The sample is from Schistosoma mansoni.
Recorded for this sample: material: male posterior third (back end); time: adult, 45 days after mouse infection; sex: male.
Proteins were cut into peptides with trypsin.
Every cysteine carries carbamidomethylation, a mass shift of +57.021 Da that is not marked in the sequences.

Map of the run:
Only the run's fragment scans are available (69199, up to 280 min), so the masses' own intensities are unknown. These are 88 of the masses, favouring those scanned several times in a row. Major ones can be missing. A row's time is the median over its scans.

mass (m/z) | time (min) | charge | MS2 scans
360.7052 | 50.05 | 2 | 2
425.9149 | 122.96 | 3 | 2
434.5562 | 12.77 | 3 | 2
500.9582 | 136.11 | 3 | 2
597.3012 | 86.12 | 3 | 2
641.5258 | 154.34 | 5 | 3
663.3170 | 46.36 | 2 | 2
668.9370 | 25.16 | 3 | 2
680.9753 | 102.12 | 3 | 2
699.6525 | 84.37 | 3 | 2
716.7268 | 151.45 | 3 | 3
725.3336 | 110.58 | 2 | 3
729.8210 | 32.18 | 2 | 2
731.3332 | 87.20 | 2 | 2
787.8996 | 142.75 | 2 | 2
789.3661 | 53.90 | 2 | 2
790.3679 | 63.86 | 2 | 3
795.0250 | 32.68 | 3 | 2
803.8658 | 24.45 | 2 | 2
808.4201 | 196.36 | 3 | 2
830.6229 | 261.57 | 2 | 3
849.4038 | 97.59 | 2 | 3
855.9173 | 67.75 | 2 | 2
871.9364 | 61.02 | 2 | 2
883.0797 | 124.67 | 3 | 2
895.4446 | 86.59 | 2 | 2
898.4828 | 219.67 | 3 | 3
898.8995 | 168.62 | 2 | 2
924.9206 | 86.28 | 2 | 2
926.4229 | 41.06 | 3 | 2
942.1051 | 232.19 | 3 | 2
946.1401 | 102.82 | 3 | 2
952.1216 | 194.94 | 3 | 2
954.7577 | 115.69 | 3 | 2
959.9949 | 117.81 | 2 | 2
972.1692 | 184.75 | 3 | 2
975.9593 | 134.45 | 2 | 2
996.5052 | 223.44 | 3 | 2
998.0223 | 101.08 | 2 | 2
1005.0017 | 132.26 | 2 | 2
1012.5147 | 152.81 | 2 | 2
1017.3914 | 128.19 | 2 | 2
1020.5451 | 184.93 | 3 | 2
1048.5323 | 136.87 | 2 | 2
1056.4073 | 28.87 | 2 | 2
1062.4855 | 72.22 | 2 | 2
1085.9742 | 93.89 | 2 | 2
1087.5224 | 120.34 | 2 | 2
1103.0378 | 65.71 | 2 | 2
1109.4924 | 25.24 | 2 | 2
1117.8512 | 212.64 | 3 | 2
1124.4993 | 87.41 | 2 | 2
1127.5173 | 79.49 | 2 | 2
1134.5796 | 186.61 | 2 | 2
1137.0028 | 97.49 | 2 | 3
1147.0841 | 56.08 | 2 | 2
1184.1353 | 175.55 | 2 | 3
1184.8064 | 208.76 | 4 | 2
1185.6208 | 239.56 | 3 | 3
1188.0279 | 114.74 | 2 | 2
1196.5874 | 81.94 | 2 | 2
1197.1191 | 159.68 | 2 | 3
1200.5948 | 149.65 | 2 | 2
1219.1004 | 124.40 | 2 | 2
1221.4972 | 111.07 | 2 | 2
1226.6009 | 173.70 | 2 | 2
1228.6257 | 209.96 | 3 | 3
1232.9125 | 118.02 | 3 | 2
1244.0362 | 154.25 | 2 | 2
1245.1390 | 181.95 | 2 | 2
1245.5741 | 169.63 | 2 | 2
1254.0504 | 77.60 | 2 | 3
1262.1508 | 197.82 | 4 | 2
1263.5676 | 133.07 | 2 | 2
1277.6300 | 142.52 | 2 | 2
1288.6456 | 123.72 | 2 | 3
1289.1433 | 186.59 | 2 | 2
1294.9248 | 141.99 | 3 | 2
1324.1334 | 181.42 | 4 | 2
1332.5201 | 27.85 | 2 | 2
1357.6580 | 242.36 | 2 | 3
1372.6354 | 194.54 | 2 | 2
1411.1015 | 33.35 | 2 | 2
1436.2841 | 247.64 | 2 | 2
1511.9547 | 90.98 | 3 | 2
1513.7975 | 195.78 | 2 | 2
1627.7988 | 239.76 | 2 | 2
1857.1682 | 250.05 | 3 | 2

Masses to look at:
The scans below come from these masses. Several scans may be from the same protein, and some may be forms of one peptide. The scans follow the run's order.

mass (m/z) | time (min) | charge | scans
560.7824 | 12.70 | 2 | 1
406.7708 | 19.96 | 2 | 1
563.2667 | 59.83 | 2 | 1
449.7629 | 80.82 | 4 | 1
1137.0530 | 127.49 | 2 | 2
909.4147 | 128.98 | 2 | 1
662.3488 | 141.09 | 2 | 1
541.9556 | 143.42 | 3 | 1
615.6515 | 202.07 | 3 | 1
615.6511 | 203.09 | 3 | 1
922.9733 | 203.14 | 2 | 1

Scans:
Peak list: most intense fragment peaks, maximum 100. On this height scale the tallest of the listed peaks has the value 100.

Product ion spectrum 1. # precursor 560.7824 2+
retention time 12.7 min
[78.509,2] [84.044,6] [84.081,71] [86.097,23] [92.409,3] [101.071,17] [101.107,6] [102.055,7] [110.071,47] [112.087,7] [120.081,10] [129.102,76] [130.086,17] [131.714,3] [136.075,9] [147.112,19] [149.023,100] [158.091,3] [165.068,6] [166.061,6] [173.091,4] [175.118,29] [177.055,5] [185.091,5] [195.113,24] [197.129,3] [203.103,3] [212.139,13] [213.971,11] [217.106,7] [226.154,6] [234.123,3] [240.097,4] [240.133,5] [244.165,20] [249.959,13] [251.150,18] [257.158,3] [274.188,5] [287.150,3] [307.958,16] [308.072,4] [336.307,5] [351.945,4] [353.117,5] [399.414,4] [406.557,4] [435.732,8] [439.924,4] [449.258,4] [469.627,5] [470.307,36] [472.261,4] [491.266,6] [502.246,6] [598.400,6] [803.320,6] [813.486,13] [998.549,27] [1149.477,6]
Peak labels:
m/z 84.044: immonium Q-17
m/z 84.081: immonium K-17
m/z 101.071: immonium Q
m/z 101.107: immonium K
m/z 112.087: immonium R-17
m/z 158.091: y1-17
m/z 175.118: y1
m/z 257.158: y2-17
m/z 274.188: y2
m/z 308.072: b2
m/z 470.307: y4
m/z 598.400: y5
m/z 813.486: y7
Proposed peptide: M[Oxidation]CSQKPVVR
Confidence in the match: 0.90
Other candidates: none in contention
Protein: Methionine--tRNA ligase, cytoplasmic (A0A3Q0KET6)

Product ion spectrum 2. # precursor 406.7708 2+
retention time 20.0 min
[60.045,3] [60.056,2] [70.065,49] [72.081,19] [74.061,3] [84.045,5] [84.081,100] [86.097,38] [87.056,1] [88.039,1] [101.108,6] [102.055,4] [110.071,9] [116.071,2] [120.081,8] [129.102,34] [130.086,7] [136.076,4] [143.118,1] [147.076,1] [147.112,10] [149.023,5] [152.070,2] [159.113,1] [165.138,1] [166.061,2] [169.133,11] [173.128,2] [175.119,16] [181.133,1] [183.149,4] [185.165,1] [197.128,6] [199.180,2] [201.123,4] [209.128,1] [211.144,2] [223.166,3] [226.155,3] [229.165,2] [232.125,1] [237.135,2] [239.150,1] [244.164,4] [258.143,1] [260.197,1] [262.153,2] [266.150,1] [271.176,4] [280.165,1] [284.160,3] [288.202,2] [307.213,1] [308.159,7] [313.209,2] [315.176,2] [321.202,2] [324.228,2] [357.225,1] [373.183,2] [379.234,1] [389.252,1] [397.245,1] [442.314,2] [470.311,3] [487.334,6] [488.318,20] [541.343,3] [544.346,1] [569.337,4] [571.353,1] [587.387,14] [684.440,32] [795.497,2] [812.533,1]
Peak labels:
m/z 60.045: immonium S
m/z 70.065: immonium P
m/z 72.081: immonium V
m/z 84.081: immonium K-17
m/z 86.097: immonium L/I
m/z 101.108: a1
m/z 169.133: int PV-28
m/z 173.128: int SI-28
m/z 175.119: y1
m/z 197.128: int PV
m/z 201.123: int SI
m/z 209.128: b2-17
m/z 226.155: b2
m/z 266.150: int PVS-18
m/z 271.176: y2-17
m/z 284.160: int PVS
m/z 288.202: y2
m/z 307.213: b3-18
m/z 397.245: int PVSI
m/z 470.311: y4-18
m/z 488.318: y4
m/z 587.387: y5
m/z 684.440: y6
m/z 812.533: precursor
Proposed peptide: KPVSILR
Confidence in the match: 0.99
Other candidates: none in contention
Protein: Synaptogyrin (G4VMD6)

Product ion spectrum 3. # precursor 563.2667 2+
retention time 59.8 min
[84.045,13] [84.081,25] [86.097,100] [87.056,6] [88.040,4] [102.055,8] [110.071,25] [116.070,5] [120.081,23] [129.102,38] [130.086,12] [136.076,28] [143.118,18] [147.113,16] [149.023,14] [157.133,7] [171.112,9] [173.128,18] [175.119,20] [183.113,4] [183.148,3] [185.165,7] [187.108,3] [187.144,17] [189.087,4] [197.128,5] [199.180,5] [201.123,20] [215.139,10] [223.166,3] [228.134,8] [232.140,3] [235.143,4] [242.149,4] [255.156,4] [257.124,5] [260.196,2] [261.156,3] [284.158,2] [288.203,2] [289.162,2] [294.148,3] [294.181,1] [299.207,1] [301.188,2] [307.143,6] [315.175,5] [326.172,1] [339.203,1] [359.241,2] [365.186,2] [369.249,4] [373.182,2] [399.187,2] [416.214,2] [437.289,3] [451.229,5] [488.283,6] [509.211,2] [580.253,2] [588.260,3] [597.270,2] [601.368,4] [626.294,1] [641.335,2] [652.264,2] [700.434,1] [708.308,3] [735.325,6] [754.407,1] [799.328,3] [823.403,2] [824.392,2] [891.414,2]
Peak labels:
m/z 84.081: immonium K-17
m/z 86.097: immonium L/I
m/z 88.040: immonium D
m/z 120.081: immonium F
m/z 129.102: y1-18
m/z 130.086: y1-17
m/z 143.118: a2
m/z 147.113: y1
m/z 171.112: b2
m/z 228.134: b3
m/z 294.148: y2
m/z 301.188: y3-64
m/z 365.186: y3
m/z 416.214: y4-64
m/z 588.260: y6-64
m/z 652.264: y6
m/z 735.325: y7-64
m/z 799.328: y7
m/z 891.414: y9-64
Proposed peptide: GIGVFGDDAM[Oxidation]K
Confidence in the match: 0.99
Other candidates: none in contention
Protein: Methionine--tRNA ligase, cytoplasmic (A0A3Q0KET6)

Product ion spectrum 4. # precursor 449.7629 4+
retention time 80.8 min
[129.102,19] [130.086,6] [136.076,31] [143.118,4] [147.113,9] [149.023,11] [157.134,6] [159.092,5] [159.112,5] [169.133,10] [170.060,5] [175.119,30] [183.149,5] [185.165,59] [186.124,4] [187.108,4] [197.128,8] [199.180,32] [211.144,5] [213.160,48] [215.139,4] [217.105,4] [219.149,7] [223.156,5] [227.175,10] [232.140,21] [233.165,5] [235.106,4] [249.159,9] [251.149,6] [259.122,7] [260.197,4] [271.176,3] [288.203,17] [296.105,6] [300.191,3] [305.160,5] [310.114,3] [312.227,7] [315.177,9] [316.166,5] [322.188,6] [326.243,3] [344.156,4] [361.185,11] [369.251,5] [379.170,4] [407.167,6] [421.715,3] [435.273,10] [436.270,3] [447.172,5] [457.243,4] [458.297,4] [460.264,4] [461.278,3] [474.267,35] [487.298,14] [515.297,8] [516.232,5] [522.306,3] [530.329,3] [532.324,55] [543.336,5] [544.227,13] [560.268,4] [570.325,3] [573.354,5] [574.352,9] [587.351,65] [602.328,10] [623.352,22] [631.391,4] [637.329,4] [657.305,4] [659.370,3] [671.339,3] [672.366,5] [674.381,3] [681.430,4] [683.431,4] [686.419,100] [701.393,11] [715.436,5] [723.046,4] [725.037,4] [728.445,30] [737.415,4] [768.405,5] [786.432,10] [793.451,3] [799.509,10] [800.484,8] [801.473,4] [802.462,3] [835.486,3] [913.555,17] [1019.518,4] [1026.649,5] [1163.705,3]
Peak labels:
m/z 175.119: y1
m/z 199.180: a2
m/z 227.175: b2
m/z 305.160: y2-17
m/z 310.114: int DGH
m/z 322.188: y2
m/z 407.167: int PDGH
m/z 435.273: y3
m/z 436.270: int HIGK
m/z 447.172: int DGHH
m/z 515.297: y4-17
m/z 532.324: y4
m/z 544.227: int PDGHH
m/z 631.391: y5
m/z 728.445: y6
m/z 802.462: b15-18^2+
m/z 913.555: y8
m/z 1026.649: y9
m/z 1163.705: y10
Proposed peptide: LLPDGHHIGKPVPLFR
Confidence in the match: 0.99
Other candidates: none in contention
Protein: Methionine--tRNA ligase, cytoplasmic (A0A3Q0KET6)

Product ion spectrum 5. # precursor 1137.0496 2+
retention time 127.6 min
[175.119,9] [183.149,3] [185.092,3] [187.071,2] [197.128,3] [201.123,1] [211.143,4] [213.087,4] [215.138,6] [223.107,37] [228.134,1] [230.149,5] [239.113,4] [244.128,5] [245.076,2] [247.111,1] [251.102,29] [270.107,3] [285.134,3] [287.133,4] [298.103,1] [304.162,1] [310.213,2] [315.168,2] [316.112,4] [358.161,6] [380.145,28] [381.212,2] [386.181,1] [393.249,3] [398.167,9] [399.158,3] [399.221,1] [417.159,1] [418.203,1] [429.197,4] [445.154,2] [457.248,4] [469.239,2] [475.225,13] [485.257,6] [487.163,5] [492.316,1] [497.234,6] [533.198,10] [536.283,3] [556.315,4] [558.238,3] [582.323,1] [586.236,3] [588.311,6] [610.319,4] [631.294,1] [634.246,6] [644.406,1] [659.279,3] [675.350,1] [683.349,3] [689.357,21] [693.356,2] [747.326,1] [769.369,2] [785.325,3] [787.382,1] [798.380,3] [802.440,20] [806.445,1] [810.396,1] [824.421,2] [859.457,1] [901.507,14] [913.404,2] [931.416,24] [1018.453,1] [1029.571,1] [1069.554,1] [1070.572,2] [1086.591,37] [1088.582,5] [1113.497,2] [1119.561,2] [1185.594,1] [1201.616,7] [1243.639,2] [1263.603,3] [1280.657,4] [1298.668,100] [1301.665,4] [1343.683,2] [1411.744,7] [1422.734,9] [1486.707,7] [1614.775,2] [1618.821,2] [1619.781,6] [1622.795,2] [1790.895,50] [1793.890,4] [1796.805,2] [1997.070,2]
Peak labels:
m/z 215.138: a2
m/z 358.161: b3
m/z 429.197: b4
m/z 533.198: y4
m/z 558.238: b5
m/z 631.294: a6
m/z 634.246: y5
m/z 659.279: b6
m/z 747.326: y6
m/z 769.369: b7-18
m/z 787.382: b7
m/z 913.404: y8-18
m/z 931.416: y8
m/z 1243.639: b11
m/z 1422.734: b13-17
m/z 1486.707: y13
Proposed peptide: LEDAETKPIVM[Oxidation]VPSITHFDD
Confidence in the match: 0.90
Other candidates: none in contention
Protein: Pyruvate kinase (A0A3Q0KH21)

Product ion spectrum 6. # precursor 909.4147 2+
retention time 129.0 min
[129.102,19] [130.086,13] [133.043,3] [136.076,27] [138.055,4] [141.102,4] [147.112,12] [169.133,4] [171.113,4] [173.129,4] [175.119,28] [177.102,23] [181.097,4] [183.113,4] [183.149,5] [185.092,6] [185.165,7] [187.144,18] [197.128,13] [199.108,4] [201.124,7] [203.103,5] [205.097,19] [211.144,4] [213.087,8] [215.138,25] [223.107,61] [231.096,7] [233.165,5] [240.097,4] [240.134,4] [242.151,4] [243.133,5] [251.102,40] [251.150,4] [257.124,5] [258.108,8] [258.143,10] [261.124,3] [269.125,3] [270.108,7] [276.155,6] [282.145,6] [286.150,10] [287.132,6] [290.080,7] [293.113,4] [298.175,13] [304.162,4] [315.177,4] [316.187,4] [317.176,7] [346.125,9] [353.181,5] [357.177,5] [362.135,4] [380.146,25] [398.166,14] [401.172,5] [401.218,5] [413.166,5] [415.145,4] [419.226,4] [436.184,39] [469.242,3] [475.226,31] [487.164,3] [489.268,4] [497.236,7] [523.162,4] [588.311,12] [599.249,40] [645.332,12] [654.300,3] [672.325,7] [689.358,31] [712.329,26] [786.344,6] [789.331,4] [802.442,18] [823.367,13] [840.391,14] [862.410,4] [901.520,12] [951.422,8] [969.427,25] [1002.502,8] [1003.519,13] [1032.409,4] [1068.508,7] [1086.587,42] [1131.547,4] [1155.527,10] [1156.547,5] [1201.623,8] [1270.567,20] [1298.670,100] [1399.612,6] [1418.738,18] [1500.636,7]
Peak labels:
m/z 129.102: y1-18
m/z 130.086: y1-17
m/z 133.043: immonium C(cam)
m/z 136.076: immonium Y
m/z 147.112: y1
m/z 177.102: a2
m/z 205.097: b2
m/z 258.143: y2-18
m/z 276.155: y2
m/z 346.125: int TED
m/z 357.177: int VEQ
m/z 401.218: b4-18
m/z 419.226: b4
m/z 436.184: y3
m/z 599.249: y4
m/z 712.329: y5
m/z 823.367: y6-17
m/z 840.391: y6
m/z 951.422: y7-18
m/z 969.427: y7
m/z 1068.508: y8
m/z 1155.527: y9
m/z 1270.567: y10
m/z 1399.612: y11
m/z 1500.636: y12
Proposed peptide: GFITEDSVEQLYCEK
Confidence in the match: 0.99
Other candidates: none in contention
Protein: Methionine--tRNA ligase, cytoplasmic (A0A3Q0KET6)

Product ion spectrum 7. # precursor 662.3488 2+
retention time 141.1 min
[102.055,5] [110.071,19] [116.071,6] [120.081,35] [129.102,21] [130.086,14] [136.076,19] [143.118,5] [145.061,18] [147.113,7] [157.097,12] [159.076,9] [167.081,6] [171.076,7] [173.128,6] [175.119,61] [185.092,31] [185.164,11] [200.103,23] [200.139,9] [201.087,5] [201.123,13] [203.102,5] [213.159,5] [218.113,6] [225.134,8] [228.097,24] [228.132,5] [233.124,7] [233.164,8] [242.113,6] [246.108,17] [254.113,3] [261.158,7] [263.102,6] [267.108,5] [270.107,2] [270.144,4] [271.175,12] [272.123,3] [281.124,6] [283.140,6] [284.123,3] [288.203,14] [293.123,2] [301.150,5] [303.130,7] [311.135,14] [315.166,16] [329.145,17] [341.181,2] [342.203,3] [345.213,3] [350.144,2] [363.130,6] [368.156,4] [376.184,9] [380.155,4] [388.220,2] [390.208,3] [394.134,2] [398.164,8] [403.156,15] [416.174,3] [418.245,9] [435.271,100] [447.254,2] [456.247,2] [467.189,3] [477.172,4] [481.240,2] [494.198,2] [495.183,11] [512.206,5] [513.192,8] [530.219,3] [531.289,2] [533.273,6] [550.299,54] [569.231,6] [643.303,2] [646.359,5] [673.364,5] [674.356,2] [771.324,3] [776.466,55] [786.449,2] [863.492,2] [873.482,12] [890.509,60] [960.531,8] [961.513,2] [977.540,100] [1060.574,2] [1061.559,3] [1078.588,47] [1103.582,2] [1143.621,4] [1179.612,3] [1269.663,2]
Peak labels:
m/z 120.081: immonium F
m/z 145.061: b2
m/z 159.076: int GT
m/z 175.119: y1
m/z 185.092: int TT-18
m/z 200.139: int NI-28
m/z 203.102: int TT
m/z 218.113: a3
m/z 228.097: b3-18
m/z 228.132: int NI
m/z 233.164: int FL-28
m/z 246.108: b3
m/z 261.158: int FL
m/z 263.102: int DF
m/z 271.175: y2-17
m/z 288.203: y2
m/z 303.130: int TSN
m/z 315.166: int SNI
m/z 329.145: b4-18
m/z 342.203: int ILD
m/z 376.184: int LDF
m/z 416.174: b5-18
m/z 418.245: y3-17
m/z 435.271: y3
m/z 456.247: int NILD
m/z 530.219: b6-18
m/z 531.289: y9-17^2+
m/z 533.273: y4-17
m/z 550.299: y4
m/z 643.303: b7-18
m/z 646.359: y5-17
m/z 776.466: y6
m/z 873.482: y7-17
m/z 890.509: y7
m/z 977.540: y8
m/z 1060.574: y9-18
m/z 1061.559: y9-17
m/z 1078.588: y9
Proposed peptide: SGTTSNILDFLR
Confidence in the match: 0.99
Other candidates: none in contention
Protein: Synaptogyrin (G4VMD6)

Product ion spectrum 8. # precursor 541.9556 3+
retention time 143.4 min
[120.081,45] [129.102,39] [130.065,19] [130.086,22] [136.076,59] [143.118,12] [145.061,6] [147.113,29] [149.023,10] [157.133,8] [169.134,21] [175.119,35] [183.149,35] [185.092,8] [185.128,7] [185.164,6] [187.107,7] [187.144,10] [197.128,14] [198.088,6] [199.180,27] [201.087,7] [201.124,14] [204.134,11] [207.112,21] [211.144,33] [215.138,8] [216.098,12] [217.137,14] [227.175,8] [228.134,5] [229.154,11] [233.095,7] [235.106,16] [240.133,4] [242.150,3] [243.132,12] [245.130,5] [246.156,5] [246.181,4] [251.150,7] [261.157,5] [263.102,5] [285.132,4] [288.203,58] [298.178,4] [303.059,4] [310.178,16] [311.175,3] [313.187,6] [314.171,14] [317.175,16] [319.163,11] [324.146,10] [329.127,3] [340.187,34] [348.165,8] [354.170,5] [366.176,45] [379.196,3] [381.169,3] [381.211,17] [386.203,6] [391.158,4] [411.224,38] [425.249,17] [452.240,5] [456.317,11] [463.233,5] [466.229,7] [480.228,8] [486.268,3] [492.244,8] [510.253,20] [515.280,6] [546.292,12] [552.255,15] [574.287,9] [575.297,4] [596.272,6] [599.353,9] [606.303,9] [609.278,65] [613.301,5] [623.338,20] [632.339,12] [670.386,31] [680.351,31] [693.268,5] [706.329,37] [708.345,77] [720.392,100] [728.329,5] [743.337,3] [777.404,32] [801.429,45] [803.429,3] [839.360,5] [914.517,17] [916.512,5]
Peak labels:
m/z 129.102: y1-18
m/z 130.086: y1-17
m/z 136.076: immonium Y
m/z 147.113: y1
m/z 201.124: a2
m/z 310.178: y2
m/z 314.171: int LEA
m/z 340.187: int PLE
m/z 348.165: b3-18
m/z 366.176: b3
m/z 381.169: int HWG
m/z 381.211: y3
m/z 411.224: int PLEA
m/z 492.244: y4-18
m/z 510.253: y4
m/z 552.255: b4
m/z 574.287: int PLEAY
m/z 609.278: b5
m/z 623.338: y5
m/z 680.351: a6
m/z 708.345: b6
m/z 720.392: y6
m/z 916.512: y8
Proposed peptide: DLHWGVPVPLEAYK
Confidence in the match: 0.99
Other candidates: none in contention
Protein: Methionine--tRNA ligase, cytoplasmic (A0A3Q0KET6)

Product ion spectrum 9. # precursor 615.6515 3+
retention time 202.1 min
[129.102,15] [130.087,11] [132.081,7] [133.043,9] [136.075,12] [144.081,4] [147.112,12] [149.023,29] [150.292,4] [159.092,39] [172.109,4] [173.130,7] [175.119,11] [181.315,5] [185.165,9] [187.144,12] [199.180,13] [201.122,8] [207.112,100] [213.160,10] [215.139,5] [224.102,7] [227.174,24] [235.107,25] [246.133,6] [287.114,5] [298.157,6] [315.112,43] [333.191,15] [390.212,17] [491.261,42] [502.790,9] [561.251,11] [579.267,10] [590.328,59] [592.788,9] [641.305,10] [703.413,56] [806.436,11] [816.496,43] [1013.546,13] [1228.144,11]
Peak labels:
m/z 129.102: y1-18
m/z 130.087: y1-17
m/z 133.043: immonium C(cam)
m/z 147.112: y1
m/z 159.092: immonium W
m/z 173.130: int VT-28
m/z 185.165: int VI-28
m/z 199.180: int II-28
m/z 201.122: int VT
m/z 207.112: a2
m/z 213.160: int VI
m/z 227.174: int II
m/z 235.107: b2
m/z 246.133: y4^2+
m/z 315.112: int PGC
m/z 333.191: y2
m/z 390.212: y3
m/z 491.261: y4
m/z 561.251: int PGCFV
m/z 590.328: y5
m/z 703.413: y6
m/z 816.496: y7
Proposed peptide: SFFSPGCFVIIVTGWK
Confidence in the match: 0.99
Other candidates: none in contention
Protein: Pyruvate kinase (A0A3Q0KH21)

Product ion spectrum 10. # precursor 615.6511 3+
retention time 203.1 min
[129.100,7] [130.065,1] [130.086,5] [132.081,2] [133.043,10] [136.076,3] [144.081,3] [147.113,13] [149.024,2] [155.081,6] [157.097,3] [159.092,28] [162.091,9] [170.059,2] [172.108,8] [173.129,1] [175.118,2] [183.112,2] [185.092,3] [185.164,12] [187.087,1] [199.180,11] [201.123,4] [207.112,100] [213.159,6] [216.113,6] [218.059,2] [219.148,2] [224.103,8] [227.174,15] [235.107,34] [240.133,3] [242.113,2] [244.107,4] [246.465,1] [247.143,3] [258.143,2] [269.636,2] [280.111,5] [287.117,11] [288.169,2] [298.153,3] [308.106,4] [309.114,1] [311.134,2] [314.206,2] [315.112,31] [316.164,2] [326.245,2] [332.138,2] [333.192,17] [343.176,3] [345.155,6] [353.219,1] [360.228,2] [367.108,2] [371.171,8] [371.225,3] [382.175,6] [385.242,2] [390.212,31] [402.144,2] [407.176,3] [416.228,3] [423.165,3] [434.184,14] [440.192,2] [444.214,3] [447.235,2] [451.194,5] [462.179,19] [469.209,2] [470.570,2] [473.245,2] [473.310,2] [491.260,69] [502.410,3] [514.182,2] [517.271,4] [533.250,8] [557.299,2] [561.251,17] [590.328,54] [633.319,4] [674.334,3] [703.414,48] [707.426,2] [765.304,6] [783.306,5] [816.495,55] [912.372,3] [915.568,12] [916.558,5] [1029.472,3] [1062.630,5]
The same precursor as scan 9. Shared peaks include that scan's b2, y1, y2, y3, y4, y5, y6 and y7.
Peak labels:
m/z 130.086: y1-17
m/z 133.043: immonium C(cam)
m/z 147.113: y1
m/z 155.081: int PG
m/z 157.097: int SP-28
m/z 159.092: immonium W
m/z 173.129: int VT-28
m/z 183.112: int VT-18
m/z 185.092: int SP
m/z 185.164: int VI-28
m/z 199.180: int II-28
m/z 201.123: int VT
m/z 207.112: a2
m/z 213.159: int VI
m/z 216.113: int GW-28
m/z 218.059: int GC
m/z 219.148: int FV-28
m/z 224.103: int SPG-18
m/z 227.174: int II
m/z 235.107: b2
m/z 240.133: int VTG-18
m/z 242.113: int SPG
m/z 244.107: int GW
m/z 247.143: int FV
m/z 258.143: int VTG
m/z 280.111: int CF-28
m/z 308.106: int CF
m/z 314.206: int IVT
m/z 315.112: int PGC
m/z 316.164: y2-17
m/z 326.245: int VII
m/z 333.192: y2
m/z 345.155: int TGW
m/z 360.228: int FVI
m/z 371.225: int IVTG
m/z 382.175: b3
m/z 390.212: y3
m/z 402.144: int SPGC
m/z 407.176: int CFV
m/z 451.194: b4-18
m/z 462.179: int PGCF
m/z 469.209: b4
m/z 473.245: y4-18
m/z 473.310: int FVII
m/z 491.260: y4
m/z 561.251: int PGCFV
m/z 590.328: y5
m/z 674.334: int PGCFVI
m/z 703.414: y6
m/z 765.304: b7-18
m/z 783.306: b7
m/z 816.495: y7
m/z 912.372: b8-18
m/z 915.568: y8
m/z 1062.630: y9
Proposed peptide: SFFSPGCFVIIVTGWK
Confidence in the match: 0.99
Other candidates: none in contention
Protein: Pyruvate kinase (A0A3Q0KH21)

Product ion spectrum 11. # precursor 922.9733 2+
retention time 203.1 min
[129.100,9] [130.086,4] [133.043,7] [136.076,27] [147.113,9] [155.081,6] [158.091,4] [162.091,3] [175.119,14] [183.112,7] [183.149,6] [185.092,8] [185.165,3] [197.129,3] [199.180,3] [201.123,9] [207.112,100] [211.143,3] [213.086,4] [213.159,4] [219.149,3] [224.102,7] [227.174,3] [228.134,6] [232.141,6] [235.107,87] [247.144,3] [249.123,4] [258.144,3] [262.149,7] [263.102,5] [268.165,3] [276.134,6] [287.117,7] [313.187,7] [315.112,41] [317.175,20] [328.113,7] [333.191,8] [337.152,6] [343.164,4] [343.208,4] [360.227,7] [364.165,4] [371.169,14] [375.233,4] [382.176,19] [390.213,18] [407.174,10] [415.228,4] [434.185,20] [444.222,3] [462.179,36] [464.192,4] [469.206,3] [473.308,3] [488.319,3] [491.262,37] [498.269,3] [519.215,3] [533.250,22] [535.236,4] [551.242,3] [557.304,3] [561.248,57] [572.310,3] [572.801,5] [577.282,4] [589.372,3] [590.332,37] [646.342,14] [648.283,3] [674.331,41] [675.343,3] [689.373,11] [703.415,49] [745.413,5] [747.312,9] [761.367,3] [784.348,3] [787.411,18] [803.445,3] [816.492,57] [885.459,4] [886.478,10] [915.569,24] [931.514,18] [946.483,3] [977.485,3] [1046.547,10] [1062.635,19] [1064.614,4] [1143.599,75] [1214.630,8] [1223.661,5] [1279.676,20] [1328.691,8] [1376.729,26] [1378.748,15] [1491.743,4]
The same neutral mass as scan 10, at another charge and at about the same time. Recurring here: that scan's y2, y3, y4, y5, y6, y7, y8 and y9.
Peak labels:
m/z 130.086: y1-17
m/z 133.043: immonium C(cam)
m/z 147.113: y1
m/z 155.081: int PG
m/z 183.112: int VT-18
m/z 185.092: int SP
m/z 185.165: int VI-28
m/z 199.180: int II-28
m/z 201.123: int VT
m/z 207.112: a2
m/z 213.159: int VI
m/z 219.149: int FV-28
m/z 227.174: int II
m/z 235.107: b2
m/z 247.144: int FV
m/z 258.144: int VTG
m/z 315.112: int PGC
m/z 333.191: y2
m/z 360.227: int FVI
m/z 364.165: b3-18
m/z 382.176: b3
m/z 390.213: y3
m/z 407.174: int CFV
m/z 444.222: int VTGW
m/z 462.179: int PGCF
m/z 464.192: int GCFV
m/z 469.206: b4
m/z 473.308: int FVII
m/z 491.262: y4
m/z 561.248: int PGCFV
m/z 572.310: y5-18
m/z 590.332: y5
m/z 674.331: int PGCFVI
m/z 703.415: y6
m/z 816.492: y7
m/z 915.569: y8
m/z 1062.635: y9
m/z 1279.676: y11
m/z 1376.729: y12
Proposed peptide: SFFSPGCFVIIVTGWK
Confidence in the match: 0.99
Other candidates: none in contention
Protein: Pyruvate kinase (A0A3Q0KH21)

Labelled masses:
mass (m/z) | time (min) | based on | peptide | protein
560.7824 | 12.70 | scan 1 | M[Oxidation]CSQKPVVR | Methionine--tRNA ligase, cytoplasmic (A0A3Q0KET6)
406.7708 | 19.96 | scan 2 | KPVSILR | Synaptogyrin (G4VMD6)
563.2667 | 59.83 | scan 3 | GIGVFGDDAM[Oxidation]K | Methionine--tRNA ligase, cytoplasmic (A0A3Q0KET6)
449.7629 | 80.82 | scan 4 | LLPDGHHIGKPVPLFR | Methionine--tRNA ligase, cytoplasmic (A0A3Q0KET6)
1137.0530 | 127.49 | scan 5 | LEDAETKPIVM[Oxidation]VPSITHFDD | Pyruvate kinase (A0A3Q0KH21)
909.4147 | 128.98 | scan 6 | GFITEDSVEQLYCEK | Methionine--tRNA ligase, cytoplasmic (A0A3Q0KET6)
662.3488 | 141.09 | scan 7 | SGTTSNILDFLR | Synaptogyrin (G4VMD6)
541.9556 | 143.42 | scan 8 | DLHWGVPVPLEAYK | Methionine--tRNA ligase, cytoplasmic (A0A3Q0KET6)
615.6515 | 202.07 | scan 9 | SFFSPGCFVIIVTGWK | Pyruvate kinase (A0A3Q0KH21)
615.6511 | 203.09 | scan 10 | SFFSPGCFVIIVTGWK | Pyruvate kinase (A0A3Q0KH21)
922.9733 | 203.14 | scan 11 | SFFSPGCFVIIVTGWK | Pyruvate kinase (A0A3Q0KH21)

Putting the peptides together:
- Scans 1, 3, 4, 6 and 8: 5 peptides of Methionine--tRNA ligase, cytoplasmic (A0A3Q0KET6). These scans cover residues 162-176, 222-230, 285-298, 388-398 and 583-598 of its 627 residues.
- Scans 2 and 7: 2 peptides of Synaptogyrin (G4VMD6). These scans cover residues 12-30 of its 241 residues.
- Scans 5, 9, 10 and 11: 2 peptides of Pyruvate kinase (A0A3Q0KH21). These scans cover residues 513-528 and 542-561 of its 561 residues.